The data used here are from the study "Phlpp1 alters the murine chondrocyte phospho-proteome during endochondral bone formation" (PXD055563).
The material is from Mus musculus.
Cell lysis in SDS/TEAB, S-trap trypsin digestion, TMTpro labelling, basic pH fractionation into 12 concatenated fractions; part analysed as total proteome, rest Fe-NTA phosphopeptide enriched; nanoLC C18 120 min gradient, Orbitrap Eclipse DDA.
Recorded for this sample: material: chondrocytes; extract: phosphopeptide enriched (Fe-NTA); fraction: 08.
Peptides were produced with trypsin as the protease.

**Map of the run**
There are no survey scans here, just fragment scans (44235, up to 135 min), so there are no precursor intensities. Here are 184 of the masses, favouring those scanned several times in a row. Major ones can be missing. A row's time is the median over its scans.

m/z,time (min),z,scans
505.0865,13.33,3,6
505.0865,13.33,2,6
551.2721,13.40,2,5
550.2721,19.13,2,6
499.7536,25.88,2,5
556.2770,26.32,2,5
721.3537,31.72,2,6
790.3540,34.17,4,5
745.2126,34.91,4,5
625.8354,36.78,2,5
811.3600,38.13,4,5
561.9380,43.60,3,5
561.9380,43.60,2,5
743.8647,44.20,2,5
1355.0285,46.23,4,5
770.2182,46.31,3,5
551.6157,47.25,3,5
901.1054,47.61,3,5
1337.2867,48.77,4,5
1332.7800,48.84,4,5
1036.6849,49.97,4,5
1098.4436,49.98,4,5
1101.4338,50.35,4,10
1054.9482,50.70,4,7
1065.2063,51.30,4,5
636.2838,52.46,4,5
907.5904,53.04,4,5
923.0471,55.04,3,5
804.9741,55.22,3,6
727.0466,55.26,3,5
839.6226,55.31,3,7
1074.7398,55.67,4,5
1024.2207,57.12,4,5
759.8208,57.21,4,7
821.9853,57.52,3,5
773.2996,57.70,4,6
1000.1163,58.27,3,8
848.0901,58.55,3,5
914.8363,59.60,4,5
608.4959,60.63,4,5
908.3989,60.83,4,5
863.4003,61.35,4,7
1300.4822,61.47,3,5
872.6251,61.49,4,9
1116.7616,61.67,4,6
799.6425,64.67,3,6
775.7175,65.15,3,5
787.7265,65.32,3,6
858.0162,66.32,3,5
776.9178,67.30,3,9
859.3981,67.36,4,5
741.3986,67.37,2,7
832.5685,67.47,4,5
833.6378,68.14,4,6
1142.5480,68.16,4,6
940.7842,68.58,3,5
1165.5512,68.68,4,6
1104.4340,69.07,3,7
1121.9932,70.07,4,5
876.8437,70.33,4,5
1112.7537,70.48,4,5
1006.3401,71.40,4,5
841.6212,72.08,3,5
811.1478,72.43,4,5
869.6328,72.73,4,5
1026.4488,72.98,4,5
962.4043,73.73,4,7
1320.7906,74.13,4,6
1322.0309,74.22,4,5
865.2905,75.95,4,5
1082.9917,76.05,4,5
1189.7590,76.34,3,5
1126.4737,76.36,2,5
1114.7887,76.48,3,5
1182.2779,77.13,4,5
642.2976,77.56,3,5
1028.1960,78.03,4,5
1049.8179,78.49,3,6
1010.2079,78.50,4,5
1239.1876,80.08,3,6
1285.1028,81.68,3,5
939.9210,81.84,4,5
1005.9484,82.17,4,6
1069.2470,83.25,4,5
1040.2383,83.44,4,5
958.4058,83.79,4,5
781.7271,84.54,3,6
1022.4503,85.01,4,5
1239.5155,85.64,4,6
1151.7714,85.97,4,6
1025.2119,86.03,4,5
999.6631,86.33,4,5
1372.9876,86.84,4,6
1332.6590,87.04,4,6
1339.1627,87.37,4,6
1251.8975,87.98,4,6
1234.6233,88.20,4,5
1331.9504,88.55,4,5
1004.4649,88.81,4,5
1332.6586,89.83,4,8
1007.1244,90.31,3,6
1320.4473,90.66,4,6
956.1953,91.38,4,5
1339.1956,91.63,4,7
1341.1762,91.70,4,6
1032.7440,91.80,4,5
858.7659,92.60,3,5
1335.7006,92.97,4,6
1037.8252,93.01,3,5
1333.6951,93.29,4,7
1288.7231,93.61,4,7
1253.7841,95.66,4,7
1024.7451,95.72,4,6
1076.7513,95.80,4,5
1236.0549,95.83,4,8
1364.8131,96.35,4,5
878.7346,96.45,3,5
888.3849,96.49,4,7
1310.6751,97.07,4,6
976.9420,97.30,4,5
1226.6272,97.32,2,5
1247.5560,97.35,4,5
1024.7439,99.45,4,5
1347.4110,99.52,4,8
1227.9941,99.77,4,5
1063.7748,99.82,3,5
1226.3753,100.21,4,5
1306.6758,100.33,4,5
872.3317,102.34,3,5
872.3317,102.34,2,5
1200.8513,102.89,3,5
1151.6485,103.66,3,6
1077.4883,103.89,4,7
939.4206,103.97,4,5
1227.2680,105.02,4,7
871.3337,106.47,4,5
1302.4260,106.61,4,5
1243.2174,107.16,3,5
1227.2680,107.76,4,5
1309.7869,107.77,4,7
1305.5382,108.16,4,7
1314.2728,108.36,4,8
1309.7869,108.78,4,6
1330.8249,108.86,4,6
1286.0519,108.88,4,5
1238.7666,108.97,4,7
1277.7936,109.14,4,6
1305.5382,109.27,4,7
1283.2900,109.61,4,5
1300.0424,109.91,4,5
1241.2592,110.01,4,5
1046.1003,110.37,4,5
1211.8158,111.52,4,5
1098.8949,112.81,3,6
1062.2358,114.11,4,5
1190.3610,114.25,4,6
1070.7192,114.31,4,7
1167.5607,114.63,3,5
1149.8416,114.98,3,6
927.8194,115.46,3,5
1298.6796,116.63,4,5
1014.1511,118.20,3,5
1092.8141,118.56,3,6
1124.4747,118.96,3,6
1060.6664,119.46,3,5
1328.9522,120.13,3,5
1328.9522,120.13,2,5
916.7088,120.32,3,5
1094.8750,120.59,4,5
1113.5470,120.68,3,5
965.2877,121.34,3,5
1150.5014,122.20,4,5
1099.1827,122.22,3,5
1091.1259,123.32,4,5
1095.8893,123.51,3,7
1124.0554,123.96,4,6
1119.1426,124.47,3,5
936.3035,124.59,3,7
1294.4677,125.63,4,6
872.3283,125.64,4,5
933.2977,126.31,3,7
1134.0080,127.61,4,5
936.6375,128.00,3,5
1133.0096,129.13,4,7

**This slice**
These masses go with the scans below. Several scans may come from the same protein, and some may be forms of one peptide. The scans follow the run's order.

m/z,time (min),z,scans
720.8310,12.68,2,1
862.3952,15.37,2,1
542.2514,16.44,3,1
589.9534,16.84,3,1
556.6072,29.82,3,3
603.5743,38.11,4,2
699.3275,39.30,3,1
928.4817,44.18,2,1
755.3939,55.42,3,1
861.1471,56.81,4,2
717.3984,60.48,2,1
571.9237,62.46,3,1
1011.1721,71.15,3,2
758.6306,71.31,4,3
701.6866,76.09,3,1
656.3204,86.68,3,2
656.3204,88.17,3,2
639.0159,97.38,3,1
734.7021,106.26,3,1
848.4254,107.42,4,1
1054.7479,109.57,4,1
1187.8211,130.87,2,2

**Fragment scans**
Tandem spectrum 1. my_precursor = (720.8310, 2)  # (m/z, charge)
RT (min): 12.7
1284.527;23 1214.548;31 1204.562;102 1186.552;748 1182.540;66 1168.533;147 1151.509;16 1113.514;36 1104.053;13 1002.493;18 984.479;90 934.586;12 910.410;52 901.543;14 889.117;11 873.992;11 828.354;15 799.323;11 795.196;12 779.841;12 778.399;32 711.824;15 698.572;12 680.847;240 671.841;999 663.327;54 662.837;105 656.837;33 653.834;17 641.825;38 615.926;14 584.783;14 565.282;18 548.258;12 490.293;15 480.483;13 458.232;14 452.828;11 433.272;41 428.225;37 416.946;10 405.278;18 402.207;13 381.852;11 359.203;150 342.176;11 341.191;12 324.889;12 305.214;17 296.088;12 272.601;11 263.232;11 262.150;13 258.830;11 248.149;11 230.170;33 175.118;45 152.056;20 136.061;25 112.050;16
Top candidate: [TMTpro]-QGSGSGHS[Phospho]PSR
Assignment confidence: 0.99
Other candidates: nothing close
Protein: Hornerin (HRNR, Q86YZ3, Homo sapiens), a common contaminant
Matched peaks:
m/z 175.118: y1
m/z 262.150: y2
m/z 359.203: y3
m/z 433.272: b1
m/z 490.293: b2
m/z 778.399: b6
m/z 458.232: b7++
m/z 341.191: y3-H2O
m/z 342.176: y3-NH3
m/z 428.225: y4-H3PO4
m/z 565.282: y5-H3PO4
m/z 910.410: y10-H3PO4
m/z 984.479: b8-H3PO4
m/z 584.783: b10-H3PO4++
m/z 405.278: a1
m/z 671.841: prec-H3PO4++
m/z 711.824: prec-H2O++
m/z 305.214: tag ion

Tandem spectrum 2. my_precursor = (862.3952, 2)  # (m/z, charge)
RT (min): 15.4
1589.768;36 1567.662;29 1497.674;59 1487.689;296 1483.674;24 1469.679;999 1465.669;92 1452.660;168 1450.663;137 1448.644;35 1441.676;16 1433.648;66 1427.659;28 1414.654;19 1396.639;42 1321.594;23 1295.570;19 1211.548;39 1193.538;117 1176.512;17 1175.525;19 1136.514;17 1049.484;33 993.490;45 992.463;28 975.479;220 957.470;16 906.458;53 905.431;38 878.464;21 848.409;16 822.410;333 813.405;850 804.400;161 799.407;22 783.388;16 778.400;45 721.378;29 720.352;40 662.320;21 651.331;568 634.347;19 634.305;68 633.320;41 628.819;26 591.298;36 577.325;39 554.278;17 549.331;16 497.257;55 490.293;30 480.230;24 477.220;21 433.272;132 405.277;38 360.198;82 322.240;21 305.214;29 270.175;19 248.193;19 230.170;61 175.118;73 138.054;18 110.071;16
Top candidate: [TMTpro]-QGSGSGQS[Phospho]PGHGQR
Assignment confidence: 0.99
Other candidates: nothing close
Protein: Hornerin (HRNR, Q86YZ3, Homo sapiens), a common contaminant
Matched peaks:
m/z 175.118: y1
m/z 360.198: y3
m/z 497.257: y4
m/z 554.278: y5
m/z 651.331: y6
m/z 433.272: b1
m/z 490.293: b2
m/z 577.325: b3
m/z 634.347: b4
m/z 721.378: b5
m/z 778.400: b6
m/z 906.458: b7
m/z 480.230: y4-NH3
m/z 634.305: y6-NH3
m/z 720.352: y7-H3PO4
m/z 848.409: y8-H3PO4
m/z 905.431: y9-H3PO4
m/z 992.463: y10-H3PO4
m/z 1049.484: y11-H3PO4
m/z 1136.514: y12-H3PO4
m/z 1193.538: y13-H3PO4
m/z 975.479: b8-H3PO4
m/z 662.320: b12-H3PO4++
m/z 405.277: a1
m/z 549.331: a3
m/z 878.464: a7
m/z 813.405: prec-H3PO4++
m/z 477.220: internal-PGHGQ
m/z 110.071: Imm-H
m/z 305.214: tag ion

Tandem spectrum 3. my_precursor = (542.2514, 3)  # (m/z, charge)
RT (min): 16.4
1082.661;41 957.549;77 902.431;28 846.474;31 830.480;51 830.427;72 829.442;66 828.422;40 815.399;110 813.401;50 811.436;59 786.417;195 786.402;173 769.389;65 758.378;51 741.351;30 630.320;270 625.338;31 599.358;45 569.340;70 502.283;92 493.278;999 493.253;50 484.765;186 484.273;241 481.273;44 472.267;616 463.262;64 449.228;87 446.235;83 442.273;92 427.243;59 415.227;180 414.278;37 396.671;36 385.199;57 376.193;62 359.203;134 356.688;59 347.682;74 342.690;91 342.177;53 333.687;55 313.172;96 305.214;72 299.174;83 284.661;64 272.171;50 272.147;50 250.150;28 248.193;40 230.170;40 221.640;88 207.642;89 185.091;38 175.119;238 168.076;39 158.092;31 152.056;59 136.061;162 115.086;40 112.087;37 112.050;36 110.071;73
Top candidate: [TMTpro]-HGS[Phospho]GSGQSPSPSR
Assignment confidence: 0.99
Other candidates: nothing close
Protein: Hornerin (HRNR, Q86YZ3, Homo sapiens), a common contaminant
Matched peaks:
m/z 175.119: y1
m/z 359.203: y3
m/z 446.235: y4
m/z 272.147: y5++
m/z 630.320: y6
m/z 758.378: y7
m/z 815.399: y8
m/z 902.431: y9
m/z 442.273: b1
m/z 221.640: b1++
m/z 250.150: b2++
m/z 158.092: y1-NH3
m/z 342.177: y3-NH3
m/z 741.351: y7-NH3
m/z 284.661: b3-H3PO4++
m/z 625.338: b4-H3PO4
m/z 313.172: b4-H3PO4++
m/z 356.688: b5-H3PO4++
m/z 396.671: b5-H2O++
m/z 769.389: b6-H3PO4
m/z 385.199: b6-H3PO4++
m/z 449.228: b7-H3PO4++
m/z 414.278: a1
m/z 110.071: Imm-H
m/z 112.087: Imm-R-NH3
m/z 305.214: tag ion

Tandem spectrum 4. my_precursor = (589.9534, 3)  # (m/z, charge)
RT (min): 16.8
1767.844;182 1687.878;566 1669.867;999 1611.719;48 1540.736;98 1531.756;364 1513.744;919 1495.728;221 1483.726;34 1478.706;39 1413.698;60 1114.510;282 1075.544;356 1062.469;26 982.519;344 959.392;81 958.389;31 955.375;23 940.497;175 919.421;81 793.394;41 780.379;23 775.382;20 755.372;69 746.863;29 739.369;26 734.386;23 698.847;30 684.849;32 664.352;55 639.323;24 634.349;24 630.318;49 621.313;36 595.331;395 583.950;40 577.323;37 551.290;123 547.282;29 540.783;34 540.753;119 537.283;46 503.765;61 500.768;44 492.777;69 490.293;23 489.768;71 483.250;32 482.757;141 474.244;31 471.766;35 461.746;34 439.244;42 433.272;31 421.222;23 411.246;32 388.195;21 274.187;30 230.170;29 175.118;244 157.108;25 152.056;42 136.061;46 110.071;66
Top candidate: [TMTpro]-QGSGSRQ[Deamidated]S[Phospho]PSHVR
Assignment confidence: 0.90
Other candidates: nothing close
Protein: Hornerin (HRNR, Q86YZ3, Homo sapiens), a common contaminant
Matched peaks:
m/z 175.118: y1
m/z 274.187: y2
m/z 411.246: y3
m/z 595.331: y5
m/z 433.272: b1
m/z 490.293: b2
m/z 577.323: b3
m/z 634.349: b4
m/z 439.244: b6++
m/z 503.765: b7++
m/z 157.108: y1-H2O
m/z 664.352: y6-H3PO4
m/z 793.394: y7-H3PO4
m/z 547.282: y10-H3PO4++
m/z 1075.544: b8-H3PO4
m/z 630.318: b10-H3PO4++
m/z 698.847: b11-H3PO4++
m/z 583.950: prec-H2O+++
m/z 1767.844: prec
m/z 388.195: internal-SGSR
m/z 421.222: internal-PSHV
m/z 110.071: Imm-H

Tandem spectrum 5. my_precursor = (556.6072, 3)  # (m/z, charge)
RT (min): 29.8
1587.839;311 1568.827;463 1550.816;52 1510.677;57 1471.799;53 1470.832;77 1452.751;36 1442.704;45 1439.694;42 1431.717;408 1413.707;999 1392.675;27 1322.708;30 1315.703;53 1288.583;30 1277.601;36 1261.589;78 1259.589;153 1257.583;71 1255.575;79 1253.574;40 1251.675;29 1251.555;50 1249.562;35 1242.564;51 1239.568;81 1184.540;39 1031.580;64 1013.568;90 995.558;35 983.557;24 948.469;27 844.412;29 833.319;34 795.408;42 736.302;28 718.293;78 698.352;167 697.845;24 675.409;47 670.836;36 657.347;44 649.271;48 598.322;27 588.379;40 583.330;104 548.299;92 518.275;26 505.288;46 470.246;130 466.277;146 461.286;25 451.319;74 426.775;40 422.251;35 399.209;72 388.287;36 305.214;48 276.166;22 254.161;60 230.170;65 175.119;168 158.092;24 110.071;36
Top candidate: [TMTpro]-K[TMTpro]DS[Phospho]C[Carbamidomethyl]NAER
Assignment confidence: 0.90
Other candidates: nothing close
Protein: Rab-3A-interacting protein (Rab3ip, Q68EF0)
Matched peaks:
m/z 175.119: y1
m/z 649.271: y5
m/z 426.775: b2++
m/z 158.092: y1-NH3
m/z 718.293: y6-H3PO4
m/z 833.319: y7-H3PO4
m/z 461.286: b3-H3PO4++
m/z 598.322: b5-H3PO4++
m/z 698.352: b7-H3PO4++
m/z 305.214: tag ion

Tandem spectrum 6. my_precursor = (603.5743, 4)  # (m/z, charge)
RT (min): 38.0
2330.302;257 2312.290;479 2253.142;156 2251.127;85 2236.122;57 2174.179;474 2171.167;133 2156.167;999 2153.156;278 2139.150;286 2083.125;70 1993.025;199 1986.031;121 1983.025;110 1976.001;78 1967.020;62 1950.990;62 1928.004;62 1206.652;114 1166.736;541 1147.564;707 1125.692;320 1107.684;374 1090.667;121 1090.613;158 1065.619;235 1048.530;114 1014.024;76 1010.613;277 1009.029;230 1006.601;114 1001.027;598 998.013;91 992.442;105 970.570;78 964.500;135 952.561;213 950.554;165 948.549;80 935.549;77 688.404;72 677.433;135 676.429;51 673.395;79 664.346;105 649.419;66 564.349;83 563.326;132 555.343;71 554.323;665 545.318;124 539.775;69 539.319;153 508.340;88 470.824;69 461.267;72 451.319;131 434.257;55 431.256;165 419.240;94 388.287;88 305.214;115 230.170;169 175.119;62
Top candidate: [TMTpro]-ETESGRNS[Phospho]PEK[TMTpro]GK[TMTpro]
Assignment confidence: 0.99
Other candidates: nothing close
Protein: TBC1 domain family member 8B (Tbc1d8b, A3KGB4)
Matched peaks:
m/z 451.319: y1
m/z 508.340: y2
m/z 470.824: y3++
m/z 1166.736: y5
m/z 434.257: b1
m/z 664.346: b3
m/z 964.500: b6
m/z 539.775: b7++
m/z 1147.564: b8-H3PO4
m/z 305.214: tag ion

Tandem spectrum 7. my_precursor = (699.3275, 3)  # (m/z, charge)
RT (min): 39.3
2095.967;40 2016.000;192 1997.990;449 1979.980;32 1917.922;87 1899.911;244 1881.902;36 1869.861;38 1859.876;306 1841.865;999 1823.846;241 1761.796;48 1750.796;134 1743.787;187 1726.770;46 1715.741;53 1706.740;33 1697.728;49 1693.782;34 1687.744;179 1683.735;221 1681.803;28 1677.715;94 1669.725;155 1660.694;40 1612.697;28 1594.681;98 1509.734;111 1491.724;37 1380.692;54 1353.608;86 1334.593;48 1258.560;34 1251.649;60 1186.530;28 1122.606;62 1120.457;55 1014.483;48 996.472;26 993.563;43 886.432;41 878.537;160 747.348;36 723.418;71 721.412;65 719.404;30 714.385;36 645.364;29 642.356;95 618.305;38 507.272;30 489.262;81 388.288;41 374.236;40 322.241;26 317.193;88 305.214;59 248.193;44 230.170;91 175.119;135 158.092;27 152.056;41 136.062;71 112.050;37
Top candidate: [TMTpro]-S[Phospho]DEEEEDK[TMTpro]EAAR
Assignment confidence: 0.99
Other candidates: nothing close
Protein: Elongation factor 1-delta (Eef1d, P57776)
Matched peaks:
m/z 175.119: y1
m/z 317.193: y3
m/z 878.537: y5
m/z 993.563: y6
m/z 1122.606: y7
m/z 1251.649: y8
m/z 1380.692: y9
m/z 1509.734: y10
m/z 158.092: y1-NH3
m/z 1491.724: y10-H2O
m/z 489.262: b2-H3PO4
m/z 618.305: b3-H3PO4
m/z 747.348: b4-H3PO4
m/z 1120.457: b7-H3PO4
m/z 1681.803: b9-H3PO4
m/z 2095.967: prec
m/z 305.214: tag ion

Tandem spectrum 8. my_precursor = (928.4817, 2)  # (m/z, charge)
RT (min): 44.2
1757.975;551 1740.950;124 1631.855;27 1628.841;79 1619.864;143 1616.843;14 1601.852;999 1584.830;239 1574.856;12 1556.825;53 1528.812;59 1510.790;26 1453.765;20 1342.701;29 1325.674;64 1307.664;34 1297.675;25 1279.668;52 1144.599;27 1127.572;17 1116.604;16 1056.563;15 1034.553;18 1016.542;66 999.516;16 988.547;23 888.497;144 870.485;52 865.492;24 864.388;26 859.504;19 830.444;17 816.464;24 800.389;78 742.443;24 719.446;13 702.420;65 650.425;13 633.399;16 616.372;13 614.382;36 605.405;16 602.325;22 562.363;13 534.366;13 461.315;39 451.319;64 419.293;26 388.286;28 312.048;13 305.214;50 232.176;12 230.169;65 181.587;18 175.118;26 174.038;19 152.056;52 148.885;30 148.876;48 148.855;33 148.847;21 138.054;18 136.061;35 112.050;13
Top candidate: [TMTpro]-RTAS[Phospho]NAEQYK[TMTpro]
Assignment confidence: 0.90
Other candidates: nothing close
Protein: Actin filament-associated protein 1 (Afap1, Q80YS6)
Matched peaks:
m/z 451.319: y1
m/z 614.382: y2
m/z 742.443: y3
m/z 1056.563: y6
m/z 461.315: b1
m/z 562.363: b2
m/z 633.399: b3
m/z 1297.675: y9-H3PO4
m/z 616.372: b3-NH3
m/z 702.420: b4-H3PO4
m/z 816.464: b5-H3PO4
m/z 1016.542: b7-H3PO4
m/z 1144.599: b8-H3PO4
m/z 1307.664: b9-H3PO4
m/z 534.366: a2
m/z 605.405: a3
m/z 305.214: tag ion

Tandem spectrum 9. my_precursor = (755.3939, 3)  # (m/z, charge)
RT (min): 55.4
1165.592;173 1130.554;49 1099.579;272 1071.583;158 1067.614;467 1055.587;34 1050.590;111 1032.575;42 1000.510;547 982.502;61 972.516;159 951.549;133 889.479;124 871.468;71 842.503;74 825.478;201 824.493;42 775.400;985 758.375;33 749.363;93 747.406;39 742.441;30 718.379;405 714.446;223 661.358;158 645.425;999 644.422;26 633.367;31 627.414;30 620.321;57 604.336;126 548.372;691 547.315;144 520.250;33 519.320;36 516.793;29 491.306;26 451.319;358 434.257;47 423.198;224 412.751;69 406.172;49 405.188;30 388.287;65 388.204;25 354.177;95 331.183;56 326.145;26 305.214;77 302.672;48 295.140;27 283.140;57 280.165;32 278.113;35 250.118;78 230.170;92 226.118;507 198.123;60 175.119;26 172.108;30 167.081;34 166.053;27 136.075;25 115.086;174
Top candidate: [TMTpro]-GNAGGGGPQVPQQS[Phospho]PPK[TMTpro]
Assignment confidence: 0.99
Other candidates: nothing close
Protein: Protein FAM53C (Fam53c, Q8BXQ8)
Matched peaks:
m/z 451.319: y1
m/z 548.372: y2
m/z 645.425: y3
m/z 1165.592: y7
m/z 547.315: b3
m/z 604.336: b4
m/z 661.358: b5
m/z 718.379: b6
m/z 775.400: b7
m/z 1000.510: b9
m/z 1099.579: b10
m/z 627.414: y3-H2O
m/z 714.446: y4-H3PO4
m/z 842.503: y5-H3PO4
m/z 1067.614: y7-H3PO4
m/z 758.375: b7-NH3
m/z 982.502: b9-H2O
m/z 519.320: a3
m/z 633.367: a5
m/z 747.406: a7
m/z 972.516: a9
m/z 1071.583: a10
m/z 198.123: internal-PQ-CO
m/z 226.118: internal-PQ
m/z 283.140: internal-GPQ
m/z 354.177: internal-PQQ
m/z 305.214: tag ion

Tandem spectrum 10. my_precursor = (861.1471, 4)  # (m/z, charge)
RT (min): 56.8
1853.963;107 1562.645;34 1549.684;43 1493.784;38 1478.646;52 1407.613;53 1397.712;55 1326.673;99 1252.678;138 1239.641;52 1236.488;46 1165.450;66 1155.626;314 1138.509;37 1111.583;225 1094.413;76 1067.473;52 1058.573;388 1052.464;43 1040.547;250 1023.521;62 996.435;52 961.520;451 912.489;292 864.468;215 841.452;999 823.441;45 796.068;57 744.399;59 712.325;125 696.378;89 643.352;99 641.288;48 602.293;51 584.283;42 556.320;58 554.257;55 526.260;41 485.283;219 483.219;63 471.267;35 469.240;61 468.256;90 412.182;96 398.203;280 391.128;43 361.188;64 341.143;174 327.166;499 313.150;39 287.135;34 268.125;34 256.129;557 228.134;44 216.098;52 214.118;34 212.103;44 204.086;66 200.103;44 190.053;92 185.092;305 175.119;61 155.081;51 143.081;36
Top candidate: [Acetyl]-AAAAAAGSGT[Phospho]PREEEAPGGEAAASQAQAPTSAPGGVR
Assignment confidence: 0.70
Other candidates: [Acetyl]-AAAAAAGS[Phospho]GTPREEEAPGGEAAASQAQAPTSAPGGVR (prob. 0.30)
Protein: DNA polymerase epsilon subunit 4 (Pole4, Q9CQ36)
Matched peaks (first sequence):
m/z 175.119: y1
m/z 485.283: y5
m/z 556.320: y6
m/z 643.352: y7
m/z 744.399: y8
m/z 841.452: y9
m/z 912.489: y10
m/z 1040.547: y11
m/z 1111.583: y12
m/z 1239.641: y13
m/z 1326.673: y14
m/z 1397.712: y15
m/z 185.092: b2
m/z 256.129: b3
m/z 327.166: b4
m/z 398.203: b5
m/z 469.240: b6
m/z 526.260: b7
m/z 1562.645: b16
m/z 468.256: y5-NH3
m/z 823.441: y9-H2O
m/z 1023.521: y11-NH3
m/z 1478.646: y31-NH3++
m/z 1549.684: y33-NH3++
m/z 228.134: a3
m/z 143.081: internal-AA
m/z 155.081: internal-PG
m/z 200.103: internal-QA
m/z 212.103: internal-PGG
m/z 214.118: internal-AAA
m/z 216.098: internal-SQ
m/z 287.135: internal-ASQ
m/z 313.150: internal-SAPG
m/z 341.143: internal-PGGE
m/z 412.182: internal-PGGEA
m/z 483.219: internal-PGGEAA
m/z 641.288: internal-PREEE
m/z 712.325: internal-PREEEA

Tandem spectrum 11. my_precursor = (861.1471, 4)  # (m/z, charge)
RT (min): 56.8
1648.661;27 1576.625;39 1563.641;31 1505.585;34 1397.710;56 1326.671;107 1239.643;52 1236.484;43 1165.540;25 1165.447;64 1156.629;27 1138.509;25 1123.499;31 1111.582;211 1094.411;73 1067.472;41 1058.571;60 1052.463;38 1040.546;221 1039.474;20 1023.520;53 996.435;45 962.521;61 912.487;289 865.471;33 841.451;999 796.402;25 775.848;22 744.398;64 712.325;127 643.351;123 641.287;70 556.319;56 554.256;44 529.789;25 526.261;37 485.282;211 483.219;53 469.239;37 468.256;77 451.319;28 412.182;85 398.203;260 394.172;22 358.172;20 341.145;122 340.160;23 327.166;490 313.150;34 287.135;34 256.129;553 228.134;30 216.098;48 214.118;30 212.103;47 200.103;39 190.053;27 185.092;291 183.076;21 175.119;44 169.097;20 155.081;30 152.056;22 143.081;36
Top candidate: [Acetyl]-AAAAAAGSGT[Phospho]PREEEAPGGEAAASQAQAPTSAPGGVR
Assignment confidence: 0.65
Other candidates: [Acetyl]-AAAAAAGS[Phospho]GTPREEEAPGGEAAASQAQAPTSAPGGVR (prob. 0.30)
Protein: DNA polymerase epsilon subunit 4 (Pole4, Q9CQ36)
Matched peaks (first sequence):
m/z 175.119: y1
m/z 485.282: y5
m/z 556.319: y6
m/z 643.351: y7
m/z 744.398: y8
m/z 841.451: y9
m/z 912.487: y10
m/z 1040.546: y11
m/z 1111.582: y12
m/z 1239.643: y13
m/z 1326.671: y14
m/z 1397.710: y15
m/z 185.092: b2
m/z 256.129: b3
m/z 327.166: b4
m/z 398.203: b5
m/z 469.239: b6
m/z 526.261: b7
m/z 468.256: y5-NH3
m/z 1023.520: y11-NH3
m/z 228.134: a3
m/z 143.081: internal-AA
m/z 155.081: internal-PG
m/z 169.097: internal-AP
m/z 200.103: internal-QA
m/z 212.103: internal-PGG
m/z 214.118: internal-AAA
m/z 216.098: internal-SQ
m/z 287.135: internal-ASQ
m/z 313.150: internal-SAPG
m/z 341.145: internal-PGGE
m/z 358.172: internal-AASQ
m/z 412.182: internal-PGGEA
m/z 483.219: internal-PGGEAA
m/z 641.287: internal-PREEE
m/z 712.325: internal-PREEEA

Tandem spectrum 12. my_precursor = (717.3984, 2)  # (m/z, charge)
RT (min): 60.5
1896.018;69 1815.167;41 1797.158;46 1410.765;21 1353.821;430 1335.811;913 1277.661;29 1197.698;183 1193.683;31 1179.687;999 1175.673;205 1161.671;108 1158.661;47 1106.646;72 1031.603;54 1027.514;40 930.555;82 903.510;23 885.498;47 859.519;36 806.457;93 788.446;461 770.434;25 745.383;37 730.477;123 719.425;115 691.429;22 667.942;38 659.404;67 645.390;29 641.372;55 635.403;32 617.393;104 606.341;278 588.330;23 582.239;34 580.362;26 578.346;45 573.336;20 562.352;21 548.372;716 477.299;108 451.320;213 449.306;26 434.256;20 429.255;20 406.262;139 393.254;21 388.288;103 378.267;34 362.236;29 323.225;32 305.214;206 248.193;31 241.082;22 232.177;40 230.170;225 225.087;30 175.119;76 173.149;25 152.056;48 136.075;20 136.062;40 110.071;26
Top candidate: [TMTpro]-TAELS[Phospho]PK[TMTpro]
Assignment confidence: 0.99
Other candidates: nothing close
Protein: Zinc finger homeobox protein 4 (Zfhx4, Q9JJN2)
Matched peaks:
m/z 451.320: y1
m/z 548.372: y2
m/z 406.262: b1
m/z 477.299: b2
m/z 606.341: b3
m/z 719.425: b4
m/z 617.393: y3-H3PO4
m/z 730.477: y4-H3PO4
m/z 859.519: y5-H3PO4
m/z 930.555: y6-H3PO4
m/z 588.330: b3-H2O
m/z 788.446: b5-H3PO4
m/z 885.498: b6-H3PO4
m/z 378.267: a1
m/z 449.306: a2
m/z 578.346: a3
m/z 691.429: a4
m/z 305.214: tag ion

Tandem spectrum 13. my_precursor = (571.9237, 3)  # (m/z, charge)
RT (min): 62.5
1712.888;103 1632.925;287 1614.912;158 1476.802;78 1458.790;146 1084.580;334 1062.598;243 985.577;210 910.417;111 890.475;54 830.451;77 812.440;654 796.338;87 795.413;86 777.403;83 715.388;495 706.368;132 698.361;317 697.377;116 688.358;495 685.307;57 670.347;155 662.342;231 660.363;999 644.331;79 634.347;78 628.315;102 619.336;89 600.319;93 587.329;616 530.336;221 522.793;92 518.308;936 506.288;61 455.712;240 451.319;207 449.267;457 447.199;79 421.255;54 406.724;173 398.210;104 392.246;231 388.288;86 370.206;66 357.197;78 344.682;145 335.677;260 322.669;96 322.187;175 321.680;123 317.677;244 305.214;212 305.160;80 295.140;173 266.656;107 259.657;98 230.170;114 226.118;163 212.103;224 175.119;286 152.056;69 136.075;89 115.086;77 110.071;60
Top candidate: [TMTpro]-SGTSS[Phospho]PQS[Phospho]PVFR
Assignment confidence: 0.45
Other candidates: [TMTpro]-SGT[Phospho]SSPQS[Phospho]PVFR (prob. 0.40); [TMTpro]-SGTS[Phospho]SPQS[Phospho]PVFR (prob. 0.10)
Protein: Actin filament-associated protein 1 (Afap1, Q80YS6)
Matched peaks (first sequence):
m/z 175.119: y1
m/z 322.187: y2
m/z 421.255: y3
m/z 518.308: y4
m/z 259.657: y4++
m/z 685.307: y5
m/z 910.417: y7
m/z 455.712: y7++
m/z 392.246: b1
m/z 449.267: b2
m/z 305.160: y2-NH3
m/z 587.329: y5-H3PO4
m/z 715.388: y6-H3PO4
m/z 796.338: y6-NH3
m/z 812.440: y7-H3PO4
m/z 406.724: y7-H3PO4++
m/z 447.199: y7-NH3++
m/z 619.336: b4-H2O
m/z 706.368: b5-H3PO4
m/z 305.214: tag ion

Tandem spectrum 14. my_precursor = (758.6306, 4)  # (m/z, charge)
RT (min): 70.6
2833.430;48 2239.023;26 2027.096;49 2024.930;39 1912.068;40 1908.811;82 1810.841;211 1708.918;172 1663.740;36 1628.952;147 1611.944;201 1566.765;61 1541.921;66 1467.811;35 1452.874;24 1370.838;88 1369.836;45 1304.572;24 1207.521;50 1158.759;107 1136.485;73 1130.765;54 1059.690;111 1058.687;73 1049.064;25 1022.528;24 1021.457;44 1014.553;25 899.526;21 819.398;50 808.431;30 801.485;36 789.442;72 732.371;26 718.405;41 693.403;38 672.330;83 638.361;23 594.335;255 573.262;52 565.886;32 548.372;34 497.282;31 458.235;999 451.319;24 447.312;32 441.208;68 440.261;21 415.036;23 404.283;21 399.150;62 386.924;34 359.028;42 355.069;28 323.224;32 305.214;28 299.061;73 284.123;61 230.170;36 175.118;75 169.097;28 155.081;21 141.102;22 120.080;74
Top candidate: [TMTpro]-RK[TMTpro]PS[Phospho]VPDTASPADDSFVDPGER
Assignment confidence: 0.80
Other candidates: [TMTpro]-RK[TMTpro]PSVPDTAS[Phospho]PADDSFVDPGER (prob. 0.15)
Protein: SH2/SH3 adapter protein Nck1 (Nck1, Q99M51)
Matched peaks (first sequence):
m/z 175.118: y1
m/z 458.235: y4
m/z 573.262: y5
m/z 672.330: y6
m/z 819.398: y7
m/z 1021.457: y9
m/z 1136.485: y10
m/z 1207.521: y11
m/z 1304.572: y12
m/z 447.312: b2++
m/z 441.208: y4-NH3
m/z 1059.690: b4-H3PO4
m/z 1158.759: b5-H3PO4
m/z 1370.838: b7-H3PO4
m/z 899.526: b12-H3PO4++
m/z 1014.553: b14-H3PO4++
m/z 141.102: internal-PA-CO
m/z 155.081: internal-PG
m/z 169.097: internal-PA
m/z 284.123: internal-PAD
m/z 399.150: internal-PADD
m/z 120.080: Imm-F
m/z 305.214: tag ion

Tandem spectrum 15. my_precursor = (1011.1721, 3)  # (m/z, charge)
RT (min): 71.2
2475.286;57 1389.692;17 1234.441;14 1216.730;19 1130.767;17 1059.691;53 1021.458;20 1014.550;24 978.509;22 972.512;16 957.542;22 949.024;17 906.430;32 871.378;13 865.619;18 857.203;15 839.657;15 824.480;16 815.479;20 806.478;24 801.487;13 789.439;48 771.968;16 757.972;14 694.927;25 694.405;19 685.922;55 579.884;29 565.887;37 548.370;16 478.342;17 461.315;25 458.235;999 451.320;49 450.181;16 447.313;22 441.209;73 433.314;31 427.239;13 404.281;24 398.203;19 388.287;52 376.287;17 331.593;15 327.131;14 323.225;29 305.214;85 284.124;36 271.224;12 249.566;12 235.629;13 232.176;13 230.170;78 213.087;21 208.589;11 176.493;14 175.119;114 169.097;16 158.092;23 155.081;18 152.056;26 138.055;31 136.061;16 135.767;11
Top candidate: [TMTpro]-RK[TMTpro]PS[Phospho]VPDTASPADDSFVDPGER
Assignment confidence: 0.98
Other candidates: nothing close
Protein: SH2/SH3 adapter protein Nck1 (Nck1, Q99M51)
Matched peaks:
m/z 175.119: y1
m/z 458.235: y4
m/z 906.430: y8
m/z 1021.458: y9
m/z 461.315: b1
m/z 447.313: b2++
m/z 158.092: y1-NH3
m/z 441.209: y4-NH3
m/z 1059.691: b4-H3PO4
m/z 579.884: b5-H3PO4++
m/z 685.922: b7-H3PO4++
m/z 771.968: b9-H3PO4++
m/z 815.479: b10-H3PO4++
m/z 1014.550: b14-H3PO4++
m/z 865.619: a2
m/z 978.509: prec-H3PO4+++
m/z 155.081: internal-PG
m/z 169.097: internal-PA
m/z 213.087: internal-PD
m/z 284.124: internal-PAD
m/z 305.214: tag ion

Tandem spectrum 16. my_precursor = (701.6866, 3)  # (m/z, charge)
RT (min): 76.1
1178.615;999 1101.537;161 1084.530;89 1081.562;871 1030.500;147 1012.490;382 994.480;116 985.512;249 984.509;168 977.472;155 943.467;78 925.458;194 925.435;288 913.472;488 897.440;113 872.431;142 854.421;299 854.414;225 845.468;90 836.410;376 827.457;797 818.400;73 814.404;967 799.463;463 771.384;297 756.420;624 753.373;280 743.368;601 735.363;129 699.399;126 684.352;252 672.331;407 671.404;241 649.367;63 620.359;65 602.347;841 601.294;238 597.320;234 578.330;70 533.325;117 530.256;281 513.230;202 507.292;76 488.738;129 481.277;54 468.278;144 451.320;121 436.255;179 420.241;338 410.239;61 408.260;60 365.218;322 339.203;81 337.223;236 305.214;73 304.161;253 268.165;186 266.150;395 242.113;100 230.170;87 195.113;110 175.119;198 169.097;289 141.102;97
Top candidate: [TMTpro]-DLS[Phospho]PGAPPAVAAAAPEER
Assignment confidence: 0.99
Other candidates: nothing close
Protein: Probable E3 ubiquitin-protein ligase HECTD2 (Hectd2, Q8CDU6)
Matched peaks:
m/z 175.119: y1
m/z 304.161: y2
m/z 530.256: y4
m/z 601.294: y5
m/z 672.331: y6
m/z 743.368: y7
m/z 814.404: y8
m/z 913.472: y9
m/z 984.509: y10
m/z 1081.562: y11
m/z 1178.615: y12
m/z 420.241: b1
m/z 533.325: b2
m/z 925.435: b6
m/z 513.230: y4-NH3
m/z 602.347: b3-H3PO4
m/z 699.399: b4-H3PO4
m/z 756.420: b5-H3PO4
m/z 827.457: b6-H3PO4
m/z 1101.537: b8-H2O
m/z 897.440: a6
m/z 141.102: internal-AP-CO
m/z 169.097: internal-AP
m/z 195.113: internal-PP
m/z 266.150: internal-APP
m/z 268.165: internal-PAV
m/z 339.203: internal-PAVA
m/z 365.218: internal-PPAV
m/z 410.239: internal-PAVAA
m/z 436.255: internal-PPAVA
m/z 481.277: internal-PAVAAA
m/z 507.292: internal-PPAVAA
m/z 305.214: tag ion
Further peaks fit a co-eluting peptide: [TMTpro]-YESSTASALVA (2+), giving b2 597.320, b3 684.352, b4 771.384, b5 872.431, b6 943.467, b7 1030.500

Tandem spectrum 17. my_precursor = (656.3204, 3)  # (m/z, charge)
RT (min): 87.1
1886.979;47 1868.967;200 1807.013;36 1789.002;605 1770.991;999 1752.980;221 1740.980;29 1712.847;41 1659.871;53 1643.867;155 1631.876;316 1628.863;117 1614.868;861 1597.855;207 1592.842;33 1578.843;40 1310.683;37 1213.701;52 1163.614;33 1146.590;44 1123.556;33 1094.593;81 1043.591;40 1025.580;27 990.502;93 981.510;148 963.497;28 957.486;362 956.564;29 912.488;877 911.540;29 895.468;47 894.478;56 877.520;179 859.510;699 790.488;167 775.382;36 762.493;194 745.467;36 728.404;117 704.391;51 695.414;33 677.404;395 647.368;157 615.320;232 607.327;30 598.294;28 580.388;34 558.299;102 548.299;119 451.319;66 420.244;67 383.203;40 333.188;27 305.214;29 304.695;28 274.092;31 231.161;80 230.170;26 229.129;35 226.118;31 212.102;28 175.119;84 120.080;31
Top candidate: [TMTpro]-RFS[Phospho]LS[Phospho]PSLGPQASR
Assignment confidence: 0.98
Other candidates: nothing close
Protein: Protein FAM53C (Fam53c, Q8BXQ8)
Matched peaks:
m/z 175.119: y1
m/z 333.188: y3
m/z 558.299: y5
m/z 615.320: y6
m/z 728.404: y7
m/z 912.488: y9
m/z 231.161: b1++
m/z 304.695: b2++
m/z 775.382: b3
m/z 598.294: y6-NH3
m/z 894.478: y9-H2O
m/z 895.468: y9-NH3
m/z 981.510: y10-H3PO4
m/z 1094.593: y11-H3PO4
m/z 677.404: b3-H3PO4
m/z 790.488: b4-H3PO4
m/z 957.486: b5-H3PO4
m/z 580.388: a2
m/z 120.080: Imm-F
m/z 305.214: tag ion

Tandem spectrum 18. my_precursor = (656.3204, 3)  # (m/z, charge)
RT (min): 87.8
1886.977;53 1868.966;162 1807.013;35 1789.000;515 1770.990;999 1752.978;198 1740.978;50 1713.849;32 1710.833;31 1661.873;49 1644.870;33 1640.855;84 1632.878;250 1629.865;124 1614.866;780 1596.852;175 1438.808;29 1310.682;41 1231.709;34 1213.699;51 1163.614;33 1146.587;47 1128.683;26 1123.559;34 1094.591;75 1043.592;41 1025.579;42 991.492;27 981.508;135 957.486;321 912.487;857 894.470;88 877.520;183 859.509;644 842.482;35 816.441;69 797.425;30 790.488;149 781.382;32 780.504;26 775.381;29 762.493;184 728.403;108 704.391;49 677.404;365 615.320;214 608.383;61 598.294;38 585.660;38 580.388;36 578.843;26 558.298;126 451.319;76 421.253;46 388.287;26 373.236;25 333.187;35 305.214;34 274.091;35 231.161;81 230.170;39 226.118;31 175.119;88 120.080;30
The same precursor as scan 17. Recurring here: scan 17's b1++, b3, y1, y3, y5, y6, y7 and y9.
Top candidate: [TMTpro]-RFS[Phospho]LS[Phospho]PSLGPQASR
Assignment confidence: 0.90
Other candidates: [TMTpro]-RFS[Phospho]LSPS[Phospho]LGPQASR (prob. 0.05)
Protein: Protein FAM53C (Fam53c, Q8BXQ8)
Matched peaks (first sequence):
m/z 175.119: y1
m/z 333.187: y3
m/z 558.298: y5
m/z 615.320: y6
m/z 728.403: y7
m/z 912.487: y9
m/z 231.161: b1++
m/z 608.383: b2
m/z 775.381: b3
m/z 598.294: y6-NH3
m/z 797.425: y8-H2O
m/z 894.470: y9-H2O
m/z 981.508: y10-H3PO4
m/z 1094.591: y11-H3PO4
m/z 677.404: b3-H3PO4
m/z 790.488: b4-H3PO4
m/z 957.486: b5-H3PO4
m/z 580.388: a2
m/z 120.080: Imm-F
m/z 305.214: tag ion

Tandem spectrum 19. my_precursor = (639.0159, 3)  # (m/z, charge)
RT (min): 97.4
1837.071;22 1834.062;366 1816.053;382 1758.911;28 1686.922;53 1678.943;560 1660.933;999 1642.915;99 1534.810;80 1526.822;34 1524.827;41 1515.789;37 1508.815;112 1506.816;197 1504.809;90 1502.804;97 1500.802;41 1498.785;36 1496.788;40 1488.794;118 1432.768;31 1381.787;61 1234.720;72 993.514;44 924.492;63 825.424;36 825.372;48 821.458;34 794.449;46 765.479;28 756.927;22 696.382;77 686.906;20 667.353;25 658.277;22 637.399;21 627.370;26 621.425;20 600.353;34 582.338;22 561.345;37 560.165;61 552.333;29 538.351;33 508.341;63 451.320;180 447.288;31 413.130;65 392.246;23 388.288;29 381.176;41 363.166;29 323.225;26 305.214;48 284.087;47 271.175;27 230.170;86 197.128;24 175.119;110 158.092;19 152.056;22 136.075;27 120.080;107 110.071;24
Top candidate: [TMTpro]-SK[TMTpro]S[Phospho]VENFFLR
Assignment confidence: 0.90
Other candidates: nothing close
Protein: SH3 and cysteine-rich domain-containing protein 2 (Stac2, Q8R1B0)
Matched peaks:
m/z 175.119: y1
m/z 582.338: y4
m/z 696.382: y5
m/z 825.424: y6
m/z 924.492: y7
m/z 392.246: b1
m/z 667.353: b6++
m/z 158.092: y1-NH3
m/z 271.175: y2-NH3
m/z 993.514: y8-H3PO4
m/z 447.288: b3-H3PO4++
m/z 561.345: b5-H3PO4++
m/z 120.080: Imm-F
m/z 305.214: tag ion

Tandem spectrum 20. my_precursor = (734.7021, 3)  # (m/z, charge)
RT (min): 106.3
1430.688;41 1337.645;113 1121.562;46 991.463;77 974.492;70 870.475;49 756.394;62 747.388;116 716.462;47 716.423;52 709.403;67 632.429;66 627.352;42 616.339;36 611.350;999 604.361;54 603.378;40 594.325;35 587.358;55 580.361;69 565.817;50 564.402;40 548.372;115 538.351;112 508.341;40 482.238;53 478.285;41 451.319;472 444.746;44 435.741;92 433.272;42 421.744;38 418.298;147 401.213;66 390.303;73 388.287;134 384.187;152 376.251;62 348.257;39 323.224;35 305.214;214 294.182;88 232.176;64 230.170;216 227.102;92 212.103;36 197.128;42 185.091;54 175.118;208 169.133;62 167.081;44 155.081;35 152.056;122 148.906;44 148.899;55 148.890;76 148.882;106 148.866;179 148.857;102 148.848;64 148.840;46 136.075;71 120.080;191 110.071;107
Top candidate: [TMTpro]-RGS[Phospho]GPEIFTFDPLPER
Assignment confidence: 0.99
Other candidates: nothing close
Protein: Radiation-inducible immediate-early gene IEX-1 (Ier3, P46694)
Matched peaks:
m/z 175.118: y1
m/z 401.213: y3
m/z 611.350: y5
m/z 974.492: y8
m/z 1121.562: y9
m/z 384.187: y3-NH3
m/z 594.325: y5-NH3
m/z 587.358: b3-H3PO4
m/z 294.182: b3-H3PO4++
m/z 870.475: b6-H3PO4
m/z 435.741: b6-H3PO4++
m/z 565.817: b8-H3PO4++
m/z 616.339: b9-H3PO4++
m/z 747.388: b11-H3PO4++
m/z 120.080: Imm-F
m/z 305.214: tag ion

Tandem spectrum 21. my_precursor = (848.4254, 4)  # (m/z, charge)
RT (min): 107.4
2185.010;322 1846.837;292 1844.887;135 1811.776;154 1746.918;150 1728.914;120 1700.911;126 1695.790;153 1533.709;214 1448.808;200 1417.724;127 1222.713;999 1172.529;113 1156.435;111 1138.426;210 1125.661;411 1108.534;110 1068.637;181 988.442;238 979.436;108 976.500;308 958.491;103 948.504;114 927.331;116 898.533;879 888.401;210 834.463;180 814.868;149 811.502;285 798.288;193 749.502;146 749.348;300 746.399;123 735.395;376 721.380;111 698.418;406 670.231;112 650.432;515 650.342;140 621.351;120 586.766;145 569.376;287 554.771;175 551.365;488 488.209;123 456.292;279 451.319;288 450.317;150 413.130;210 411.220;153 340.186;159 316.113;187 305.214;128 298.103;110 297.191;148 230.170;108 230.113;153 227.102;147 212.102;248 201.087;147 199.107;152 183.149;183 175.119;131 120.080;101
Top candidate: [TMTpro]-SSGGGAATT[Phospho]PRHS[Phospho]PTLPEPGGLSLELPLAR
Assignment confidence: 0.55
Other candidates: [TMTpro]-SSGGGAAT[Phospho]TPRHS[Phospho]PTLPEPGGLSLELPLAR (prob. 0.30); none of these (prob. 0.15)
Protein: RNA-binding protein MEX3D (Mex3d, Q3UE17)
Matched peaks (first sequence):
m/z 175.119: y1
m/z 456.292: y4
m/z 569.376: y5
m/z 698.418: y6
m/z 811.502: y7
m/z 898.533: y8
m/z 1068.637: y10
m/z 1125.661: y11
m/z 1222.713: y12
m/z 1448.808: y14
m/z 650.342: b5
m/z 721.380: b6
m/z 976.500: b9-H3PO4
m/z 1533.709: b13-H3PO4
m/z 1811.776: b15-H2O
m/z 1844.887: b16-H3PO4
m/z 212.102: internal-PGG
m/z 340.186: internal-LPE
m/z 305.214: tag ion

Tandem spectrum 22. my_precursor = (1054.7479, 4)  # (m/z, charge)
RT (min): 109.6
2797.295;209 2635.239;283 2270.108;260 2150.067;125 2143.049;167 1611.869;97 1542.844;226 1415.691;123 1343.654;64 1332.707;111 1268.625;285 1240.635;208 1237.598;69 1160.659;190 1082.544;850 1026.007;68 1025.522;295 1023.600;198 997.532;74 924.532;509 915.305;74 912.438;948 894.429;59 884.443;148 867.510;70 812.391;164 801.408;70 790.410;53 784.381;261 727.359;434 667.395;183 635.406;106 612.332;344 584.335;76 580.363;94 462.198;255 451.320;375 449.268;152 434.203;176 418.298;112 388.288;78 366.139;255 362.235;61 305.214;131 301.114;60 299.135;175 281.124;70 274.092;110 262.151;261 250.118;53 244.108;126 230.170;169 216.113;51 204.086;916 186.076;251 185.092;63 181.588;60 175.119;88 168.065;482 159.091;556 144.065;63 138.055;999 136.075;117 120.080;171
Top candidate: [TMTpro]-GSYN[Deamidated]GQIGWFPSNYVT[Phospho]EEGDSPLGDHVGSLSEK[TMTpro]
Assignment confidence: 0.90
Other candidates: nothing close
Protein: SH2/SH3 adapter protein Nck1 (Nck1, Q99M51)
Matched peaks:
m/z 451.320: y1
m/z 580.363: y2
m/z 667.395: y3
m/z 867.510: y5
m/z 924.532: y6
m/z 1023.600: y7
m/z 1160.659: y8
m/z 1332.707: y10
m/z 1542.844: y12
m/z 362.235: b1
m/z 449.268: b2
m/z 612.332: b3
m/z 727.359: b4
m/z 784.381: b5
m/z 912.438: b6
m/z 1025.522: b7
m/z 1082.544: b8
m/z 1268.625: b9
m/z 1415.691: b10
m/z 1611.869: y13-H2O
m/z 2143.049: y18-H3PO4
m/z 894.429: b6-H2O
m/z 584.335: a3
m/z 884.443: a6
m/z 997.532: a7
m/z 1240.635: a9
m/z 185.092: internal-PS
m/z 216.113: internal-GW-CO
m/z 244.108: internal-GW
m/z 281.124: internal-PSN-H2O
m/z 299.135: internal-PSN
m/z 301.114: internal-N[Deamidated]GQ
m/z 462.198: internal-PSNY
m/z 120.080: Imm-F
m/z 136.075: Imm-Y
m/z 159.091: Imm-W
m/z 305.214: tag ion

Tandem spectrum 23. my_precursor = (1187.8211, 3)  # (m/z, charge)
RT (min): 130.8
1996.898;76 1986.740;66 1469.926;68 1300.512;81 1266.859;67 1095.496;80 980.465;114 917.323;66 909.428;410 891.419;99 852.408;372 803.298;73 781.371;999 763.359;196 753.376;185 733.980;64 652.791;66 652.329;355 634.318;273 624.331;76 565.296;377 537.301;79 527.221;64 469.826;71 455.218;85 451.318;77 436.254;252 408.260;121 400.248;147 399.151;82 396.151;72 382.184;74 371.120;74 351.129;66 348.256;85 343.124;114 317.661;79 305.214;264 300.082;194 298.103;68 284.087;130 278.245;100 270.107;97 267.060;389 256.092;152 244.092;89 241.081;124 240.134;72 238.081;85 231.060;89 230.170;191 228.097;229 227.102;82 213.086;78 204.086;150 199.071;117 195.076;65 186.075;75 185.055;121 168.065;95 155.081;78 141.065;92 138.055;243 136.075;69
Top candidate: no reliable match

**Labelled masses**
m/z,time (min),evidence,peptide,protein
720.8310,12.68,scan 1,[TMTpro]-QGSGSGHS[Phospho]PSR,"HRNR of Homo sapiens, a contaminant"
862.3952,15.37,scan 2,[TMTpro]-QGSGSGQS[Phospho]PGHGQR,"HRNR of Homo sapiens, a contaminant"
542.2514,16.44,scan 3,[TMTpro]-HGS[Phospho]GSGQSPSPSR,"HRNR of Homo sapiens, a contaminant"
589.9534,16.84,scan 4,[TMTpro]-QGSGSRQ[Deamidated]S[Phospho]PSHVR,"HRNR of Homo sapiens, a contaminant"
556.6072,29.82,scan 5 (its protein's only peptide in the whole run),[TMTpro]-K[TMTpro]DS[Phospho]C[Carbamidomethyl]NAER,Rab3ip (rests on one peptide)
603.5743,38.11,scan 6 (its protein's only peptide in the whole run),[TMTpro]-ETESGRNS[Phospho]PEK[TMTpro]GK[TMTpro],Tbc1d8b (rests on one peptide)
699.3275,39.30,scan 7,[TMTpro]-S[Phospho]DEEEEDK[TMTpro]EAAR,Eef1d
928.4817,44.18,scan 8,[TMTpro]-RTAS[Phospho]NAEQYK[TMTpro],Afap1
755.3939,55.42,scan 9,[TMTpro]-GNAGGGGPQVPQQS[Phospho]PPK[TMTpro],Fam53c
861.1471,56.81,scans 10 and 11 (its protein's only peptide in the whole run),[Acetyl]-AAAAAAGSGT[Phospho]PREEEAPGGEAAASQAQAPTSAPGGVR (site uncertain),Pole4 (rests on one peptide)
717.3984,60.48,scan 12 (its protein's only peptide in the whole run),[TMTpro]-TAELS[Phospho]PK[TMTpro],Zfhx4 (rests on one peptide)
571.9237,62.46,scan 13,[TMTpro]-SGTSS[Phospho]PQS[Phospho]PVFR (site uncertain),Afap1
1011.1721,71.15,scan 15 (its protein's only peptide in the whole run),[TMTpro]-RK[TMTpro]PS[Phospho]VPDTASPADDSFVDPGER,Nck1 (rests on one peptide)
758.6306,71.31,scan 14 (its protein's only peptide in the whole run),[TMTpro]-RK[TMTpro]PS[Phospho]VPDTASPADDSFVDPGER (site uncertain),Nck1 (rests on one peptide)
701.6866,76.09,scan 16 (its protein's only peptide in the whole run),[TMTpro]-DLS[Phospho]PGAPPAVAAAAPEER,Hectd2 (rests on one peptide)
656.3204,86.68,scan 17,[TMTpro]-RFS[Phospho]LS[Phospho]PSLGPQASR,Fam53c
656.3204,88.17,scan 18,[TMTpro]-RFS[Phospho]LS[Phospho]PSLGPQASR (site uncertain),Fam53c
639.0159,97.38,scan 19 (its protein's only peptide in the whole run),[TMTpro]-SK[TMTpro]S[Phospho]VENFFLR,Stac2 (rests on one peptide)
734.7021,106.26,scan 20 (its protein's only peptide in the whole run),[TMTpro]-RGS[Phospho]GPEIFTFDPLPER,Ier3 (rests on one peptide)
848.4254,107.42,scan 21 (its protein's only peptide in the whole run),[TMTpro]-SSGGGAATT[Phospho]PRHS[Phospho]PTLPEPGGLSLELPLAR (site uncertain),Mex3d (rests on one peptide)
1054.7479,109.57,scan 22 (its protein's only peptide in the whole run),[TMTpro]-GSYN[Deamidated]GQIGWFPSNYVT[Phospho]EEGDSPLGDHVGSLSEK[TMTpro],Nck1 (rests on one peptide)
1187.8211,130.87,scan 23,unassigned,-

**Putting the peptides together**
- Scans 1, 2, 3 and 4: 4 peptides of Hornerin (HRNR, Q86YZ3, Homo sapiens), a common contaminant. These scans cover residues 299-311, 533-545, 768-778 and 1118-1131 of its 2850 residues.
- Scans 8 and 13: 2 peptides of Actin filament-associated protein 1 (Afap1, Q80YS6). These scans cover residues 546-555 and 662-673 of its 731 residues.
- Scans 9, 17 and 18: 2 peptides of Protein FAM53C (Fam53c, Q8BXQ8). These scans cover residues 149-165 and 230-243 of its 393 residues.
- Scans 14, 15 and 22: 2 peptides of SH2/SH3 adapter protein Nck1 (Nck1, Q99M51). These scans cover residues 82-103 and 146-178 of its 377 residues.